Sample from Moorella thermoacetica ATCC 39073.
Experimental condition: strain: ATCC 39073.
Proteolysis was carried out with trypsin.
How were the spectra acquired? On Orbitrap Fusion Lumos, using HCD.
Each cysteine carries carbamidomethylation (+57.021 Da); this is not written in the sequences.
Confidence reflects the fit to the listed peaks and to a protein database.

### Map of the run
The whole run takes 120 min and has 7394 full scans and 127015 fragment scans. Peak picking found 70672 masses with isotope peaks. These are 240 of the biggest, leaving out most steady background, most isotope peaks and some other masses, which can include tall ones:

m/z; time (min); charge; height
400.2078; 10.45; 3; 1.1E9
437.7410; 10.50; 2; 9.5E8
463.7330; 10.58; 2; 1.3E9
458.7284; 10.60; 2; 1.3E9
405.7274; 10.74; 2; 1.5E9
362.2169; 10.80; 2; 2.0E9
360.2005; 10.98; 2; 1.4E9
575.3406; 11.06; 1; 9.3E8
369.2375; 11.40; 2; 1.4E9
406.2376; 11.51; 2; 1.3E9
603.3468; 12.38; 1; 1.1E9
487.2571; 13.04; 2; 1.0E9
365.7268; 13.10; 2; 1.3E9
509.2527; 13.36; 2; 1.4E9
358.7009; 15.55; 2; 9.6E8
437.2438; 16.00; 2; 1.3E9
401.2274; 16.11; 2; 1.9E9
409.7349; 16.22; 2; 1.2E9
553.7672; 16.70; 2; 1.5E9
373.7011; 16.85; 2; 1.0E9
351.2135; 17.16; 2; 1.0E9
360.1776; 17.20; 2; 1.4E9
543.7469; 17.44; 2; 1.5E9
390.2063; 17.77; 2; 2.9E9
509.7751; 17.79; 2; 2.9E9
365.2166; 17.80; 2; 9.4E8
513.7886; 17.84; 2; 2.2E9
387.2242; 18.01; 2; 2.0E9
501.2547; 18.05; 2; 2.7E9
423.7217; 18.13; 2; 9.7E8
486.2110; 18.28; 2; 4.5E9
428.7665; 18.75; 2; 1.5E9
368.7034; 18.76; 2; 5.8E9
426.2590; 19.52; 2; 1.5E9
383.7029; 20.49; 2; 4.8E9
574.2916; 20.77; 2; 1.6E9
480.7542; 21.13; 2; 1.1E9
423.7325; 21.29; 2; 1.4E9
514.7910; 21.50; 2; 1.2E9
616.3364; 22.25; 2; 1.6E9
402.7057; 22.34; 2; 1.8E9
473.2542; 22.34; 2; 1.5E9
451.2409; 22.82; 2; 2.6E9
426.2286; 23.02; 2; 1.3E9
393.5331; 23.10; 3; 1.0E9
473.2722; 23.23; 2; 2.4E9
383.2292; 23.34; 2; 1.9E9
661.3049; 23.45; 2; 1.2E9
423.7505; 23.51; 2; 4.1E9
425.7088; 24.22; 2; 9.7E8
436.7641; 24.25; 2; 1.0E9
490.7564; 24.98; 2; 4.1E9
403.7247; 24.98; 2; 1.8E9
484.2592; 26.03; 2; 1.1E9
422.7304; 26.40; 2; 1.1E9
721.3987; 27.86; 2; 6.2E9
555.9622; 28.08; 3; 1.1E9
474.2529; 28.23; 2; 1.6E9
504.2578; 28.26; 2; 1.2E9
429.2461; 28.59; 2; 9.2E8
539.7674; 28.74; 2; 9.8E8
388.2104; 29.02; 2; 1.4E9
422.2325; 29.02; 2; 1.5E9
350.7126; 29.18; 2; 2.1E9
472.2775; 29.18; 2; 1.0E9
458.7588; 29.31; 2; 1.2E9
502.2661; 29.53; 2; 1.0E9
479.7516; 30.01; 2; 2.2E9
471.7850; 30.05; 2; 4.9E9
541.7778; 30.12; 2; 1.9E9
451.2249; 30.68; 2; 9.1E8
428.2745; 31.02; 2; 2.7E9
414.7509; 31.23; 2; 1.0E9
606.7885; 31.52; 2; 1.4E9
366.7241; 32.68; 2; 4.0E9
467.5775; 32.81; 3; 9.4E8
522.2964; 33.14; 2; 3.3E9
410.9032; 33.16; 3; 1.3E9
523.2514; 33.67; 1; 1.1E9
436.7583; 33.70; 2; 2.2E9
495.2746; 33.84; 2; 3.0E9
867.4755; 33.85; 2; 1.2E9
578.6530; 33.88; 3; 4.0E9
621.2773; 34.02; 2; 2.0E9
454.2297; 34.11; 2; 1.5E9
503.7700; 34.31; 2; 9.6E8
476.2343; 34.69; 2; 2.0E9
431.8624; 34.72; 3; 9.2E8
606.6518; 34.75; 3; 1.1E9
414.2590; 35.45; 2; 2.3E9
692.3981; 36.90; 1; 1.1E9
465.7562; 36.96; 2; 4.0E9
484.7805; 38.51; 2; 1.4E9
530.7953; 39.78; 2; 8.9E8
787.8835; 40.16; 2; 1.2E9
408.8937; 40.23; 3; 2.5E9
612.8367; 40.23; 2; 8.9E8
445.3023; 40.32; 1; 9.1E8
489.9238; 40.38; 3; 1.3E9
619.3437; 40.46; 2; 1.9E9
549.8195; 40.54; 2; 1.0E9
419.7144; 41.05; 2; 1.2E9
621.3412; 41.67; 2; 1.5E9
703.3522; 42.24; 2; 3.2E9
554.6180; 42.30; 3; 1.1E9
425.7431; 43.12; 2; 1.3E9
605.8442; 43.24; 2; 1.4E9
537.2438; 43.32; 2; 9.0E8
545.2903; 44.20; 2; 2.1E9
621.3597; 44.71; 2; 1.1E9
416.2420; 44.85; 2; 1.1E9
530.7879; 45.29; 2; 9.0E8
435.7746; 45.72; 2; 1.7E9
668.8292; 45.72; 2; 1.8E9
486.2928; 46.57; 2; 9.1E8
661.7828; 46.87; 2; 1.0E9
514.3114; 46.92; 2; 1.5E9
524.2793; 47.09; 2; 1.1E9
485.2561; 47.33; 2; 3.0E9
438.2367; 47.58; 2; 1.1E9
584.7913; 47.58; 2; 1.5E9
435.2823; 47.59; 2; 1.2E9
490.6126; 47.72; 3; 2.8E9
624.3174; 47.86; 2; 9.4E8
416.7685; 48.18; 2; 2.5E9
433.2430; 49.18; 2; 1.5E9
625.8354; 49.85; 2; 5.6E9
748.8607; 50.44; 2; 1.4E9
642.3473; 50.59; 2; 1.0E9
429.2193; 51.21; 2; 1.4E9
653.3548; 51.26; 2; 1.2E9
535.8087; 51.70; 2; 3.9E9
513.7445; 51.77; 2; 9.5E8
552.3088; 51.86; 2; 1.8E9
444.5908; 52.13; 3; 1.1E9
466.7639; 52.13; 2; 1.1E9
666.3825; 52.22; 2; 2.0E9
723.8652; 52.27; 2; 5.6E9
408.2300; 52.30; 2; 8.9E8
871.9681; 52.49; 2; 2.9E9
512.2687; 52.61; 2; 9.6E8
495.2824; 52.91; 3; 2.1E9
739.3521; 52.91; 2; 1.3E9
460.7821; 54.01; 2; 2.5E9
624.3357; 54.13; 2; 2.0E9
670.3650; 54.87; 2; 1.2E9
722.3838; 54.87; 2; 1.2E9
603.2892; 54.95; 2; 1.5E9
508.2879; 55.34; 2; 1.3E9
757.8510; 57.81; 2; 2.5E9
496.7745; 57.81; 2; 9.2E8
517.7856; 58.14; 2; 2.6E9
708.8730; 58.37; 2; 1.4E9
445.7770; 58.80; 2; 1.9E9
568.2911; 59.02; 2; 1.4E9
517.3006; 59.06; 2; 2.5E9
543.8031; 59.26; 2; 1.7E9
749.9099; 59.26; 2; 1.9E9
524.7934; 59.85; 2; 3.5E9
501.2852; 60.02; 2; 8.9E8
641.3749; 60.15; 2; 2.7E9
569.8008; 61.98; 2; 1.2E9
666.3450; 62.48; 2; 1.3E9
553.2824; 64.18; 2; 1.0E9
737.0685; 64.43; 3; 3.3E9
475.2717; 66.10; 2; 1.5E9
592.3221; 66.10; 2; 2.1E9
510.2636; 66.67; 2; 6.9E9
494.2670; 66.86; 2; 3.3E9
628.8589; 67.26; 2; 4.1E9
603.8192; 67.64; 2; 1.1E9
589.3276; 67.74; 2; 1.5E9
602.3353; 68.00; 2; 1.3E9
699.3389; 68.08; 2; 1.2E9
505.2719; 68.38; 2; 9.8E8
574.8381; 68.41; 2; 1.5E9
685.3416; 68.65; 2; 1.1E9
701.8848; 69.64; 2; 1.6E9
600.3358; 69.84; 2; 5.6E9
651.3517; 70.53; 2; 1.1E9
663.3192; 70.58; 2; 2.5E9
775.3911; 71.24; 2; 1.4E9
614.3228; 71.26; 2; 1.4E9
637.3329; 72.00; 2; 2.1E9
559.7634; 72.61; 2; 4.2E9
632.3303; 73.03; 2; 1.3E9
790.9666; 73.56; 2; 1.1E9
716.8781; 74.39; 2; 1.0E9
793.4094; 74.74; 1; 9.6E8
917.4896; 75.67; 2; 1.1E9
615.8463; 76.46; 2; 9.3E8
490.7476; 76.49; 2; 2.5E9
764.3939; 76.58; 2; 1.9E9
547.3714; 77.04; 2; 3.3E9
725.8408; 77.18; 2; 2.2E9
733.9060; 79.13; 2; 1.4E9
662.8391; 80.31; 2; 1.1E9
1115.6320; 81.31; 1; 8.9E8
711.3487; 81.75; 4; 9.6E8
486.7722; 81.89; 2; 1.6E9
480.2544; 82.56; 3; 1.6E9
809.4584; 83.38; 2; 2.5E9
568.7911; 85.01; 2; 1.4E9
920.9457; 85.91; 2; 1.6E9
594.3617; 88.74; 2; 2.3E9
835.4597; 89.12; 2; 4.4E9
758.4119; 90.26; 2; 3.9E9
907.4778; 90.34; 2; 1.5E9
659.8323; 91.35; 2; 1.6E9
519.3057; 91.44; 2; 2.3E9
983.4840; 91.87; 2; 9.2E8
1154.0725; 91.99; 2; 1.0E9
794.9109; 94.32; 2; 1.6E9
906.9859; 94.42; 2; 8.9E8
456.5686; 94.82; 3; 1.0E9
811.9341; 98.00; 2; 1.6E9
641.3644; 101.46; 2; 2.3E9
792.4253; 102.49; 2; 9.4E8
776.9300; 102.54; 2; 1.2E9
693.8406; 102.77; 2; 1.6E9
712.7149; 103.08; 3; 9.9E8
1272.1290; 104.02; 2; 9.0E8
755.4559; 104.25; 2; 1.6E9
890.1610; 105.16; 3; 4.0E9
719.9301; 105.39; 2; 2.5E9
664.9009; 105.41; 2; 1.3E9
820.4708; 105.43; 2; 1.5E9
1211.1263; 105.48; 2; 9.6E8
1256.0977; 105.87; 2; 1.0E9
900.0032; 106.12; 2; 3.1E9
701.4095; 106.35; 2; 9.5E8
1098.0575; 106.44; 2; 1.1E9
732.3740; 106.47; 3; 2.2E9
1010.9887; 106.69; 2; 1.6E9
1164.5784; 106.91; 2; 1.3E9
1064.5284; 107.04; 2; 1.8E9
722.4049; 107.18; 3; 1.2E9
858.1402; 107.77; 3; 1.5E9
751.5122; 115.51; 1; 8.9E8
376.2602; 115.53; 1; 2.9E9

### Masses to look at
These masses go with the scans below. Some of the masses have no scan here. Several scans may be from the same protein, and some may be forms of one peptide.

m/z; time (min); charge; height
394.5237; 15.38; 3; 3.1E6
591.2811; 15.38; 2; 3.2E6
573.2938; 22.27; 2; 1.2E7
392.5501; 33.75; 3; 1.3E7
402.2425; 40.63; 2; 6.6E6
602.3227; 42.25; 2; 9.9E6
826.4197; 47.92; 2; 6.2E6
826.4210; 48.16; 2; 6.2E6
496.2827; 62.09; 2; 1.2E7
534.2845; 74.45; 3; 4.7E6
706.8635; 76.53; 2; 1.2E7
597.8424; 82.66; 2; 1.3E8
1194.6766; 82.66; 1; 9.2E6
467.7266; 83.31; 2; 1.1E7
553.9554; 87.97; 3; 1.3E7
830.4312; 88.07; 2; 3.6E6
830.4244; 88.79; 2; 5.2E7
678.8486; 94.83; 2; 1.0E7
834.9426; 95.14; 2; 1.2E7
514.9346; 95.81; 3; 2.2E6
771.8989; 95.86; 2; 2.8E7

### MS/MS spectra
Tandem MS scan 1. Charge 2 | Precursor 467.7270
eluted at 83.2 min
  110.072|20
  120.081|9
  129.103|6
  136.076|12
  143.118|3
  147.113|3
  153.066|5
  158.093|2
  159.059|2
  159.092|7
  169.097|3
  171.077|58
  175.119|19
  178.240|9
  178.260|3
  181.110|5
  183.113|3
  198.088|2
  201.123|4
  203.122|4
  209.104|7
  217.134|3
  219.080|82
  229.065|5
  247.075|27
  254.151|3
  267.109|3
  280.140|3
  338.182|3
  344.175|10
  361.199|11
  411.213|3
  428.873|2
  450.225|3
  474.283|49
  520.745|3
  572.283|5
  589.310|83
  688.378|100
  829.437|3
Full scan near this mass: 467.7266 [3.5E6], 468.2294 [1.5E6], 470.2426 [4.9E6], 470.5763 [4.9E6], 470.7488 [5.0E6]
Peaks accounted for:
175.119 y1 +R
361.199 y2 +W
474.283 y3 +L
589.310 y4 +D
688.378 y5 +V
247.075 b2 +DM
158.093 y1-NH3
344.175 y2-NH3
572.283 y4-NH3
229.065 b2-H2O
219.080 a2
159.092 imm(W)
Sequences that fit:
1) DMVDLWR (99%)

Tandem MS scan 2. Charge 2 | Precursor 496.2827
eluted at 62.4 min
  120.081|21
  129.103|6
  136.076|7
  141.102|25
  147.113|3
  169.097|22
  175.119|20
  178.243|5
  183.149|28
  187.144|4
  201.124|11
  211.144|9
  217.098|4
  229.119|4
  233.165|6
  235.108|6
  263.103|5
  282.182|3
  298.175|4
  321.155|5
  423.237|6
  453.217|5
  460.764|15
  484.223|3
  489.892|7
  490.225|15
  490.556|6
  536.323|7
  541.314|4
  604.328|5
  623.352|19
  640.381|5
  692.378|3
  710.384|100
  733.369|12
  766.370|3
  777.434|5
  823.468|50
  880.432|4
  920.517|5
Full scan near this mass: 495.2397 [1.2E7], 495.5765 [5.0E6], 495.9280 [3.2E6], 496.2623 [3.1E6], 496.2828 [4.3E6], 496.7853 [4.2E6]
Peaks accounted for:
175.119 y1 +R
423.237 y3 +FT
536.323 y4 +L
623.352 y5 +S
710.384 y6 +S
823.468 y7 +I
920.517 y8 +P
460.764 y8++
169.097 b2 +AP
282.182 b3 +I
692.378 y6-H2O
141.102 a2
183.149 int. PI-CO
201.124 int. IS
211.144 int. PI
298.175 int. PIS
120.081 imm(F)
Sequences that fit:
1) APISSLFTR (75%)
2) APLSSLFTR (20%)

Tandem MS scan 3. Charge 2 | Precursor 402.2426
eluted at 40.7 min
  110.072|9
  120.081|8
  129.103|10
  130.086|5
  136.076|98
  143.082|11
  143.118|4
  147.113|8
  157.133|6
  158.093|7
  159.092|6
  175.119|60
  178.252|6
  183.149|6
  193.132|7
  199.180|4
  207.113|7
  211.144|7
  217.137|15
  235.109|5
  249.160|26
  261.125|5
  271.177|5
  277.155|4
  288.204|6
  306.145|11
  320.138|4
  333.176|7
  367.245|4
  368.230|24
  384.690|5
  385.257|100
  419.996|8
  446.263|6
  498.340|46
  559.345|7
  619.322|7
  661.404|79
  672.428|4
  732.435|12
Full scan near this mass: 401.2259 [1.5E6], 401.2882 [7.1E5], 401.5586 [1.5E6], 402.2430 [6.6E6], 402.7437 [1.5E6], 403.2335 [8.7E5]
Peaks accounted for:
175.119 y1 +R
288.204 y2 +L
385.257 y3 +P
498.340 y4 +L
661.404 y5 +Y
732.435 y6 +A
143.082 b2 +AA
306.145 b3 +Y
158.093 y1-NH3
271.177 y2-NH3
367.245 y3-H2O
368.230 y3-NH3
183.149 int. LP-CO
207.113 int. AY-CO
211.144 int. LP
235.109 int. AY
249.160 int. YL-CO
277.155 int. YL
136.076 imm(Y)
Sequences that fit:
1) AAYLPLR (99%)

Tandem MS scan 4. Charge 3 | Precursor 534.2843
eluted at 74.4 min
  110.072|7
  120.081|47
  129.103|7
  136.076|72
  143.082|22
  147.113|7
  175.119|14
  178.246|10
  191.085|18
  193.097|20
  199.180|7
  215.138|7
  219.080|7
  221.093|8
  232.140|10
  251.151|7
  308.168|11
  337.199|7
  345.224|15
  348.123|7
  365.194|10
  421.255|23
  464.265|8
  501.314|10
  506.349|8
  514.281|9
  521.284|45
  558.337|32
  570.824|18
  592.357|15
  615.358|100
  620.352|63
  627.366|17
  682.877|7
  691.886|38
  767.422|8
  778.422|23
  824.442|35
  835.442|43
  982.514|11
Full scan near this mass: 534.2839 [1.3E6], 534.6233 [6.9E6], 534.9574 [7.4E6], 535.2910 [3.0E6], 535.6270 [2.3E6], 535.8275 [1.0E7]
Peaks accounted for:
175.119 y1 +R
514.281 y8++
570.824 y9++ +I
627.366 y10++ +I
691.886 y11++ +E
219.080 b2 +SM
348.123 b3 +E
682.877 y11-H2O++
191.085 a2
Sequences that fit:
1) SMEIIEELEPVRR (90%)
Another precursor seems to contribute: HGGIVGVFGYGGGVIGR, charge 3, m/z 534.62; its peaks: y2 232.140, y3 345.224, b4 365.194, b5 464.265, y5 501.314, b6 521.284, y6 558.337, y7 615.358, b7 620.352, b8 767.422, y8 778.422, b9 824.442, y9 835.442, y10 982.514

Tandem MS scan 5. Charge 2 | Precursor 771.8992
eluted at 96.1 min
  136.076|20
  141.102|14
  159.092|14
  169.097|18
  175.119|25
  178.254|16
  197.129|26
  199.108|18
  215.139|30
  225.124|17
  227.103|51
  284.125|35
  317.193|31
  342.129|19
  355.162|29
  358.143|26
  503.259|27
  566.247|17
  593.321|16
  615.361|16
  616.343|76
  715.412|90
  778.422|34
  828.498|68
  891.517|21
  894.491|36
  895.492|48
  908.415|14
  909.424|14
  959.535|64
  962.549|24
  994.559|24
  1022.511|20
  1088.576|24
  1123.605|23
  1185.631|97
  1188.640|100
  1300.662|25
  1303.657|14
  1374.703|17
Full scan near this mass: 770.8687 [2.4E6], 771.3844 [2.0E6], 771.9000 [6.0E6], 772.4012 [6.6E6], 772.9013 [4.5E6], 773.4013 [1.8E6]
Peaks accounted for:
175.119 y1 +R
615.361 y7
778.422 y8 +Y
962.549 y10 +AL
1188.640 y12 +PE
1303.657 y13 +D
1374.703 y14 +A
169.097 b2 +AP
355.162 b4 +AD
141.102 a2
284.125 int. PAD
342.129 int. DPE
136.076 imm(Y)
Sequences that fit:
1) APADPEALYAALAGGR (99%)
Another precursor seems to contribute: ELDPEMLVIADAAR, charge 2, m/z 771.90; its peaks: y3 317.193, y5 503.259, y6 616.343, y7 715.412, y8 828.498, y9 959.535, y10 1088.576, y11 1185.631, y12 1300.662

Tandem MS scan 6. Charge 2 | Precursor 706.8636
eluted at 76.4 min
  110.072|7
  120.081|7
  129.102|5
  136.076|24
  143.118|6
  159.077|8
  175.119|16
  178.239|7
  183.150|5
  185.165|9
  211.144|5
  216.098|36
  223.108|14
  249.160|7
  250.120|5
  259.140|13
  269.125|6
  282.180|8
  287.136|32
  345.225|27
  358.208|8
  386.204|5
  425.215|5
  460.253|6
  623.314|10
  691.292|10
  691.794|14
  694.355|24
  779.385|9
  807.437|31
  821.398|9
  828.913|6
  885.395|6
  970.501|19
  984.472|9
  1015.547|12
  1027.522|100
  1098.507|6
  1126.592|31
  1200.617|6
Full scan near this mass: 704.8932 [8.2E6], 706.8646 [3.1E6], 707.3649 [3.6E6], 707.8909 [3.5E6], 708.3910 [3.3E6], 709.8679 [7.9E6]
Peaks accounted for:
175.119 y1 +R
345.225 y3 +LG
460.253 y4 +D
623.314 y5 +Y
694.355 y6 +A
807.437 y7 +L
970.501 y8 +Y
1027.522 y9 +G
1126.592 y10 +V
159.077 b2 +TG
216.098 b3 +G
287.136 b4 +A
386.204 b5 +V
269.125 b4-H2O
425.215 b6-H2O
259.140 a4
358.208 a5
136.076 imm(Y)
Sequences that fit:
1) TGGAVGYLAYDLGR (99%)

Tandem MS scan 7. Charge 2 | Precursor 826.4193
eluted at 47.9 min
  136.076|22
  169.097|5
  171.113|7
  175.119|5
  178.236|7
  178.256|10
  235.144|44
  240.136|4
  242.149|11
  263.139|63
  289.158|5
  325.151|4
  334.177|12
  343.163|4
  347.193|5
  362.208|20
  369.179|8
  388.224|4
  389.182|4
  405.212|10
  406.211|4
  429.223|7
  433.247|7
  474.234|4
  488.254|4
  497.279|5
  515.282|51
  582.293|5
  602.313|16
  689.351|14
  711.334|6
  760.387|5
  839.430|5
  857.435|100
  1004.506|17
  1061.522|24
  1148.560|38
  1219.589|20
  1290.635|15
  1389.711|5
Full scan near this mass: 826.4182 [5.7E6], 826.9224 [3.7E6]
Peaks accounted for:
347.193 y3 +AEK
515.282 y5 +PA
602.313 y6 +S
689.351 y7 +S
760.387 y8 +A
857.435 y9 +P
429.223 y9++
1004.506 y10 +F
1061.522 y11 +G
1148.560 y12 +S
1219.589 y13 +A
1290.635 y14 +A
1389.711 y15 +V
263.139 b2 +VY
362.208 b3 +V
433.247 b4 +A
497.279 y5-H2O
839.430 y9-H2O
235.144 a2
169.097 int. PA
171.113 int. VA
240.136 int. PAA
242.149 int. VAA
334.177 int. YVA
343.163 int. PASS
369.179 int. PAAE
389.182 int. SGFP
405.212 int. YVAA
136.076 imm(Y)
Sequences that fit:
1) VYVAASGFPASSPAAEK (99%)

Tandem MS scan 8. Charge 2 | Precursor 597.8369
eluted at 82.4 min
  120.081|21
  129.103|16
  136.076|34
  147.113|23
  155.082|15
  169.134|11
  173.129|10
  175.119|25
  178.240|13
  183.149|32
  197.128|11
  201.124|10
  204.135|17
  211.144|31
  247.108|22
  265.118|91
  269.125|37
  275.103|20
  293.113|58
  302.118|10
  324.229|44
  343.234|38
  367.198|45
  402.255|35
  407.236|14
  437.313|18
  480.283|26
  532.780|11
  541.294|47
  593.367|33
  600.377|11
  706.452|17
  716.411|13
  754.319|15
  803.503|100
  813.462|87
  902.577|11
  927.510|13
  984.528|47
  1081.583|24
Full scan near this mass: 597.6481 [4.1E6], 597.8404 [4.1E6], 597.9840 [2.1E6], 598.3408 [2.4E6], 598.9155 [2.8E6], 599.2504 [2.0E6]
Peaks accounted for:
175.119 y1 +R
716.411 y5
813.462 y6 +P
407.236 y6++
927.510 y7 +N
984.528 y8 +G
1081.583 y9 +P
541.294 y9++
211.144 b2 +IP
532.780 y9-NH3++
183.149 a2
269.125 int. PGN
Sequences that fit:
1) IPGNPWEIIR (98%)
Another precursor seems to contribute: EYVPLLIYGK, charge 2, m/z 597.84; its peaks: y1 147.113, y2 204.135, b2 293.113, y3 367.198, y4 480.283, y5 593.367, y6 706.452, y7 803.503, y8 902.577

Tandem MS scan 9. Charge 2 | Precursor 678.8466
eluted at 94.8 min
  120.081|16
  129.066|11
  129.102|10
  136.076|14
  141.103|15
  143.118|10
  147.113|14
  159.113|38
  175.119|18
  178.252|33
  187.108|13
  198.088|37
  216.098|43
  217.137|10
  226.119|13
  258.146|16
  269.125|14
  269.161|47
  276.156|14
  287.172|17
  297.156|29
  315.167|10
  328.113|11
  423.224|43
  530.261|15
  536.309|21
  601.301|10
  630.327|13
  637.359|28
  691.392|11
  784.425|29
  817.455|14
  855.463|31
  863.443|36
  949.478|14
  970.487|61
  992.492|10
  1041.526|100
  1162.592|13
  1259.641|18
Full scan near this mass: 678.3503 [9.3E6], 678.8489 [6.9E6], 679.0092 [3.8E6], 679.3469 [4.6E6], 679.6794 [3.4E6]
Peaks accounted for:
175.119 y1 +R
863.443 y6
992.492 y7 +E
1162.592 y9 +GL
1259.641 y10 +P
630.327 y10++
423.224 y6-H2O++
136.076 imm(Y)
Sequences that fit:
1) PPGLEPWELYR (90%)

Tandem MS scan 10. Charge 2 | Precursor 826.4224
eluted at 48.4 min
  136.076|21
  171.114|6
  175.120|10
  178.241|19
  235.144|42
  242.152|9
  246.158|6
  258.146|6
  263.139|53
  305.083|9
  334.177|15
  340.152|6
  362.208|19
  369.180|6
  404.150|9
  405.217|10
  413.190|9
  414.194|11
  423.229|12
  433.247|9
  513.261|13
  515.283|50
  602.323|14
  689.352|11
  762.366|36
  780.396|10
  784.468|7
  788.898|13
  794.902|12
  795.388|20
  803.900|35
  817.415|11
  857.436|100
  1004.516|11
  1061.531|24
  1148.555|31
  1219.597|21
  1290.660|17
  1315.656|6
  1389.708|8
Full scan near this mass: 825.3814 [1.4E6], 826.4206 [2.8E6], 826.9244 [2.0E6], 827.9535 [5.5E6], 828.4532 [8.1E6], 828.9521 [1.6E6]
Same precursor as scan 7 and at about the same time. Shared peaks include that scan's y6, y7, y9, y10, y11, y12, y13 and y15.
Peaks accounted for:
515.283 y5
602.323 y6 +S
689.352 y7 +S
857.436 y9 +PA
1004.516 y10 +F
1061.531 y11 +G
1148.555 y12 +S
1219.597 y13 +A
1389.708 y15 +VA
263.139 b2 +VY
362.208 b3 +V
433.247 b4 +A
795.388 b8
258.146 y2-H2O
235.144 a2
817.415 prec-H2O++
171.114 int. VA
242.152 int. VAA
334.177 int. YVA
369.180 int. PAAE
405.217 int. YVAA
136.076 imm(Y)
Sequences that fit:
1) VYVAASGFPASSPAAEK (99%)

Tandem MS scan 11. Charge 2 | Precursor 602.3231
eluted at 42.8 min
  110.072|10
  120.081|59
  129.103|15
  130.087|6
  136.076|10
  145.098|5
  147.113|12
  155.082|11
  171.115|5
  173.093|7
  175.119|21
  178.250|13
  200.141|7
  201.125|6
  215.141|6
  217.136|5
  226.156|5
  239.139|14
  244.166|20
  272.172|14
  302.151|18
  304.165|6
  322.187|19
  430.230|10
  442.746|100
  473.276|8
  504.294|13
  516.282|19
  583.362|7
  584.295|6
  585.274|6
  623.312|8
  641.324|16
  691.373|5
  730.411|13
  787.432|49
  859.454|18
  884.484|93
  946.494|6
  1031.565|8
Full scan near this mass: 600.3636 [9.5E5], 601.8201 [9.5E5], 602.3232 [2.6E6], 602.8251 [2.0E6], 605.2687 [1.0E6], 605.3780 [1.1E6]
Peaks accounted for:
147.113 y1 +K
244.166 y2 +P
473.276 y5 +TGA
730.411 y8 +GSI
787.432 y9 +G
884.484 y10 +P
442.746 y10++
1031.565 y11 +F
516.282 y11++
173.093 b2 +AT
129.103 y1-H2O
130.087 y1-NH3
226.156 y2-H2O
155.082 b2-H2O
302.151 b3-H2O
145.098 a2
201.125 int. SI
215.141 int. IT
120.081 imm(F)
Sequences that fit:
1) ATFPGGSITGAPK (99%)

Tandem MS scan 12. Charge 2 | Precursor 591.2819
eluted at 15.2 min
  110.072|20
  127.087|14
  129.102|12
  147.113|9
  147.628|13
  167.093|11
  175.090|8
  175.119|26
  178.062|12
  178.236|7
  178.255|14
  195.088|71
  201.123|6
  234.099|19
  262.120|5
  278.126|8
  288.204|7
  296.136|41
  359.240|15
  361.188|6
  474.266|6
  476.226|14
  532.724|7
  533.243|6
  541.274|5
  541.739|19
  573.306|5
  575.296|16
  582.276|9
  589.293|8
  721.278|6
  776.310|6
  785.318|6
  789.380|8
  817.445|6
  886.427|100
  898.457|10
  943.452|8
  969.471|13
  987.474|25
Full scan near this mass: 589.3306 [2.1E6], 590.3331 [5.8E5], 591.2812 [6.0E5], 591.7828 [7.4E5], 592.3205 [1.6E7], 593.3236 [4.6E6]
Peaks accounted for:
175.119 y1 +R
288.204 y2 +L
359.240 y3 +A
474.266 y4 +D
589.293 y5 +D
789.380 y7 +AE
886.427 y8 +P
987.474 y9 +T
195.088 b2 +GH
296.136 b3 +T
969.471 y9-H2O
278.126 b3-H2O
167.093 a2
582.276 prec-H2O++
110.072 imm(H)
Sequences that fit:
1) GHTPAEDDALR (99%)

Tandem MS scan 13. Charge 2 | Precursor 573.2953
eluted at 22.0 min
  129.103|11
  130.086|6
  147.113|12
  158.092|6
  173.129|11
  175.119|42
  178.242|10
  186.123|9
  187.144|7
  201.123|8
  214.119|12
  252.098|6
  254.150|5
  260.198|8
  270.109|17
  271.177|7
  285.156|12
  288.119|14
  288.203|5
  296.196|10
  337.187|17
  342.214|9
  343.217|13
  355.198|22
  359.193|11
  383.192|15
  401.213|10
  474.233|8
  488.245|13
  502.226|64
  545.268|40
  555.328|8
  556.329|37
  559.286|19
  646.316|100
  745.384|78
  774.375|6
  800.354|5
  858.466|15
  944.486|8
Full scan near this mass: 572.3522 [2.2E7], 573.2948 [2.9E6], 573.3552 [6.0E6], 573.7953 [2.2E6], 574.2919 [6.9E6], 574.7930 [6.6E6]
Peaks accounted for:
175.119 y1 +R
401.213 y3 +PE
488.245 y4 +S
559.286 y5 +A
646.316 y6 +S
858.466 y8 +IV
288.119 b3 +EGT
158.092 y1-NH3
270.109 b3-H2O
383.192 b4-H2O
Sequences that fit:
1) EGTIVSASPER (99%)

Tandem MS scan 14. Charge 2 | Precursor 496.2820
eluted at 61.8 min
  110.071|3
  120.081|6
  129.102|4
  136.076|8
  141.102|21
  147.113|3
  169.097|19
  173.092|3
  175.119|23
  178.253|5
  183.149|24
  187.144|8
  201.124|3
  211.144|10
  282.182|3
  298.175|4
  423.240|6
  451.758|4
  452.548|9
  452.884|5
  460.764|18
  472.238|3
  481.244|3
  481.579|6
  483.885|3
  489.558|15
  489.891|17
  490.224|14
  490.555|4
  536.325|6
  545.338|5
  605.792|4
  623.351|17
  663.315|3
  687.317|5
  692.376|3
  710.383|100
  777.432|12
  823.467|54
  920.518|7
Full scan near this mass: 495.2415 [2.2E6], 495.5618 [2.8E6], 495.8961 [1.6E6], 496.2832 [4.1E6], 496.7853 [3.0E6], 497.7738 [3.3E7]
Peaks accounted for:
175.119 y1 +R
423.240 y3 +FT
536.325 y4 +L
623.351 y5 +S
710.383 y6 +S
823.467 y7 +I
920.518 y8 +P
460.764 y8++
169.097 b2 +AP
282.182 b3 +I
692.376 y6-H2O
451.758 y8-H2O++
141.102 a2
183.149 int. PI-CO
201.124 int. IS
211.144 int. PI
298.175 int. PIS
120.081 imm(F)
Sequences that fit:
1) APISSLFTR (75%)
2) APLSSLFTR (20%)

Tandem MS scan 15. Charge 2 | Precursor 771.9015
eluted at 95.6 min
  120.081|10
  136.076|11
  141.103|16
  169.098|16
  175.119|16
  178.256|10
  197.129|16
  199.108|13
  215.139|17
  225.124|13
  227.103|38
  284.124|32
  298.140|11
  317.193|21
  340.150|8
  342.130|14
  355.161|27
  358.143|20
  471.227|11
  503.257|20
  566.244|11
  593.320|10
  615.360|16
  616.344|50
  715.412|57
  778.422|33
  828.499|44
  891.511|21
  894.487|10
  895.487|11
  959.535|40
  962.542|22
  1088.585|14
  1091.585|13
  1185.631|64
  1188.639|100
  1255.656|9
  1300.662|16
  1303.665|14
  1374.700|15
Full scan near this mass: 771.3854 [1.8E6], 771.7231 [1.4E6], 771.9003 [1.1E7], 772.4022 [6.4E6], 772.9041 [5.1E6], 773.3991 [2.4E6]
Same precursor as scan 5. The peaks in common include that scan's b4, y1, y7, y8, y10, y12, y13 and y14.
Peaks accounted for:
175.119 y1 +R
615.360 y7
778.422 y8 +Y
891.511 y9 +L
962.542 y10 +A
1091.585 y11 +E
1188.639 y12 +P
1303.665 y13 +D
1374.700 y14 +A
169.098 b2 +AP
355.161 b4 +AD
141.103 a2
284.124 int. PAD
298.140 int. PEA
342.130 int. DPE
136.076 imm(Y)
Sequences that fit:
1) APADPEALYAALAGGR (99%)
Another precursor seems to contribute: ELDPEMLVIADAAR, charge 2, m/z 771.90; its peaks: y3 317.193, y5 503.257, y6 616.344, y7 715.412, y8 828.499, y9 959.535, y10 1088.585, y11 1185.631, y12 1300.662

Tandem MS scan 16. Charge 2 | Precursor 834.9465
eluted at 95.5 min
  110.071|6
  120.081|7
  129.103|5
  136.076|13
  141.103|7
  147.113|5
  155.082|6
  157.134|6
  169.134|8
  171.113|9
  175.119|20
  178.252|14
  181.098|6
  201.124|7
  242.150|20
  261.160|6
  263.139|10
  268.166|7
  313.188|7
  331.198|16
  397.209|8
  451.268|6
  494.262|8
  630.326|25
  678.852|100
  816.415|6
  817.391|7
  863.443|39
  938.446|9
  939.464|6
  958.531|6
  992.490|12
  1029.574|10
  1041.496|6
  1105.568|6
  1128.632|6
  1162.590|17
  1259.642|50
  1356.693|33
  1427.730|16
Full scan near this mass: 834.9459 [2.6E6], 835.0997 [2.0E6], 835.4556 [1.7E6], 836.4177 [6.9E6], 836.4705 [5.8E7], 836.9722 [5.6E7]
Against scan 9, this peptide measures about 312.20 Da heavier. Recurring here: that scan's y1, y6, y7, y9, y10 and y10++.
Peaks accounted for:
175.119 y1 +R
451.268 y3 +LY
863.443 y6 +PWE
992.490 y7 +E
1105.568 y8 +L
1162.590 y9 +G
1259.642 y10 +P
630.326 y10++
1356.693 y11 +P
678.852 y11++
1427.730 y12 +A
242.150 b2 +LQ
313.188 b3 +A
155.082 int. PG
171.113 int. GL
268.166 int. PGL
397.209 int. PGLE
494.262 int. PPGLE
136.076 imm(Y)
Sequences that fit:
1) LQAPPGLEPWELYR (90%)

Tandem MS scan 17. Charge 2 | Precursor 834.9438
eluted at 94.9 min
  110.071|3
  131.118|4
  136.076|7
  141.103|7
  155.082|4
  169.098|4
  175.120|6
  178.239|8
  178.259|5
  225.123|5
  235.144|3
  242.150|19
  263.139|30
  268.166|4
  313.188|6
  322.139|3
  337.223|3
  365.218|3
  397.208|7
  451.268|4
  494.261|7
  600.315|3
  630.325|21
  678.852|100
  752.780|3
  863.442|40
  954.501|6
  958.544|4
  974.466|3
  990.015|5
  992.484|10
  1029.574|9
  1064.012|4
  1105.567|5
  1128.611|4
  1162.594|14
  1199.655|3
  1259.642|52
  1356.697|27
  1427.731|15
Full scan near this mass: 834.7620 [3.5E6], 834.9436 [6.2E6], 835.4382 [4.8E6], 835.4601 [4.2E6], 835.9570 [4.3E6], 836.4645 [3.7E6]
The same precursor as scan 16. Shared peaks include scan 16's y7, y8, y9, y10, y10++, y11, y11++ and y12.
Peaks accounted for:
175.120 y1 +R
451.268 y3 +LY
863.442 y6 +PWE
992.484 y7 +E
1105.567 y8 +L
1162.594 y9 +G
1259.642 y10 +P
630.325 y10++
1356.697 y11 +P
678.852 y11++
1427.731 y12 +A
242.150 b2 +LQ
313.188 b3 +A
974.466 y7-H2O
225.123 b2-NH3
141.103 int. AP-CO
155.082 int. PG
169.098 int. AP
268.166 int. PGL
365.218 int. PPGL
397.208 int. PGLE
494.261 int. PPGLE
136.076 imm(Y)
Sequences that fit:
1) LQAPPGLEPWELYR (99%)

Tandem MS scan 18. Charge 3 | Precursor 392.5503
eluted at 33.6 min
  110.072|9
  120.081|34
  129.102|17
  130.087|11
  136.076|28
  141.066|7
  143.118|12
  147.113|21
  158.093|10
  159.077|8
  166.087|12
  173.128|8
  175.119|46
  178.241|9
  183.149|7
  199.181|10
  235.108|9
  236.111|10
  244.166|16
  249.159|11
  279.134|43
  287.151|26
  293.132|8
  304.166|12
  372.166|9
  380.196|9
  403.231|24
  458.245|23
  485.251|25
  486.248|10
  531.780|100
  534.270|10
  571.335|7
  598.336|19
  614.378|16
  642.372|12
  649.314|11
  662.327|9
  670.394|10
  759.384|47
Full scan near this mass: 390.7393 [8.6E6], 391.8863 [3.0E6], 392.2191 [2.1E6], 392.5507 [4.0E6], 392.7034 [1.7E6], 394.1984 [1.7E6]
Peaks accounted for:
175.119 y1 +R
403.231 y3 +VE
534.270 y4 +M
662.327 y6 +GA
759.384 y7 +P
380.196 y7++
458.245 y8++ +R
531.780 y9++ +F
571.335 b5
642.372 b6 +A
158.093 y1-NH3
614.378 a6
120.081 imm(F)
Sequences that fit:
1) LFRPGAMVER (99%)

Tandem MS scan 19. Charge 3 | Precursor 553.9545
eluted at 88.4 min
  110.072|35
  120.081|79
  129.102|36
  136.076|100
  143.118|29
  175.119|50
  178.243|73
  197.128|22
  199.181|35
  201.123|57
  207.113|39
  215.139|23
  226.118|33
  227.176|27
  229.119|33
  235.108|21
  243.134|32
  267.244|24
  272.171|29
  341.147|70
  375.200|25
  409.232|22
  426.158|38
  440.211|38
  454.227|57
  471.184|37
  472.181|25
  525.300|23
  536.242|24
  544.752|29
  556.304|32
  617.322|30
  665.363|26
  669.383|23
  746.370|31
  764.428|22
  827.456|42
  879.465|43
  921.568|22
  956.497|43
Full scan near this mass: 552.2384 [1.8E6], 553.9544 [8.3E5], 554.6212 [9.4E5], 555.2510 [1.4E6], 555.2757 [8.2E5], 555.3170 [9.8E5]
Peaks accounted for:
175.119 y1 +R
272.171 y2 +P
409.232 y3 +H
556.304 y4 +F
669.383 y5 +L
827.456 y7 +SA
956.497 y8 +E
665.363 y11++ +FLL
110.072 imm(H)
120.081 imm(F)
Sequences that fit:
1) ENSFLLESALFHPR (99%)

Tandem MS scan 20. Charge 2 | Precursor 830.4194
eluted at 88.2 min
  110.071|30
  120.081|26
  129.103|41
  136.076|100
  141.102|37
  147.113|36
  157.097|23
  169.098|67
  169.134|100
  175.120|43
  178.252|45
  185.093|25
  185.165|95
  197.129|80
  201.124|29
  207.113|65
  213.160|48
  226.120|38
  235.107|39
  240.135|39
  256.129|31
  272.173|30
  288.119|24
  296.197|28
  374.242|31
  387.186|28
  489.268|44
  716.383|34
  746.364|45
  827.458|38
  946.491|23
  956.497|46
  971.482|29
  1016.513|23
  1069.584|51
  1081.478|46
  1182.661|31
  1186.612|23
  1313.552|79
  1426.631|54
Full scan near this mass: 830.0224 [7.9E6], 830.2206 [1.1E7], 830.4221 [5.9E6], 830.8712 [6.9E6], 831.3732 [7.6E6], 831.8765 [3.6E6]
Same neutral mass as scan 19, at another charge and at about the same time. The peaks in common include scan 19's y1, y2, y7 and y8.
Peaks accounted for:
175.120 y1 +R
272.173 y2 +P
827.458 y7
956.497 y8 +E
1069.584 y9 +L
1182.661 y10 +L
110.071 imm(H)
120.081 imm(F)
Sequences that fit:
1) ENSFLLESALFHPR (75%)
2) something unlisted (25%)

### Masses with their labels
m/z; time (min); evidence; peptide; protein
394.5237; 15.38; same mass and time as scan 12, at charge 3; GHTPAEDDALR; aminodeoxychorismate synthase (Q2RGN9)
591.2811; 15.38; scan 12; GHTPAEDDALR; aminodeoxychorismate synthase (Q2RGN9)
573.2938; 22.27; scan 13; EGTIVSASPER; aminodeoxychorismate synthase (Q2RGN9)
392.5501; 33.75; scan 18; LFRPGAMVER; aminodeoxychorismate synthase (Q2RGN9)
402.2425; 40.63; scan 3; AAYLPLR; aminodeoxychorismate synthase (Q2RGN9)
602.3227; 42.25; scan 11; ATFPGGSITGAPK; aminodeoxychorismate synthase (Q2RGN9)
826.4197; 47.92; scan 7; VYVAASGFPASSPAAEK; aminodeoxychorismate synthase (Q2RGN9)
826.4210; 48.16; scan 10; VYVAASGFPASSPAAEK; aminodeoxychorismate synthase (Q2RGN9)
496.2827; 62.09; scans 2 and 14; APISSLFTR (I or L uncertain); aminodeoxychorismate synthase (Q2RGN9)
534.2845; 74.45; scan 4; SMEIIEELEPVRR; aminodeoxychorismate synthase (Q2RGN9)
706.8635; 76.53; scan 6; TGGAVGYLAYDLGR; aminodeoxychorismate synthase (Q2RGN9)
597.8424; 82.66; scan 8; IPGNPWEIIR; aminodeoxychorismate synthase (Q2RGN9)
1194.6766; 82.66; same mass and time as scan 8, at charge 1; IPGNPWEIIR; aminodeoxychorismate synthase (Q2RGN9)
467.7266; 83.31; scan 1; DMVDLWR; aminodeoxychorismate synthase (Q2RGN9)
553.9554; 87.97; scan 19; ENSFLLESALFHPR; aminodeoxychorismate synthase (Q2RGN9)
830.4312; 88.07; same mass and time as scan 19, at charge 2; ENSFLLESALFHPR; aminodeoxychorismate synthase (Q2RGN9)
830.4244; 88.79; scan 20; ENSFLLESALFHPR (uncertain); aminodeoxychorismate synthase (Q2RGN9), if the peptide is right
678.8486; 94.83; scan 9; PPGLEPWELYR; aminodeoxychorismate synthase (Q2RGN9)
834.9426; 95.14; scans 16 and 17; LQAPPGLEPWELYR; aminodeoxychorismate synthase (Q2RGN9)
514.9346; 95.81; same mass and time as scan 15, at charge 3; APADPEALYAALAGGR; aminodeoxychorismate synthase (Q2RGN9)
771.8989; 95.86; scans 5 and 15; APADPEALYAALAGGR; aminodeoxychorismate synthase (Q2RGN9)

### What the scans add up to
- Scans 1, 2, 3, 4, 5, 6, 7, 8, 9, 10, 11, 12, 13, 14, 15, 16, 17, 18 and 19: 15 peptides of aminodeoxychorismate synthase (Moth_2108, Q2RGN9). These scans cover residues 10-39, 63-82, 100-113, 149-165, 195-203, 231-244, 255-272, 293-303, 366-385 and 388-400 of its 466 residues. Scan 20 may belong here too.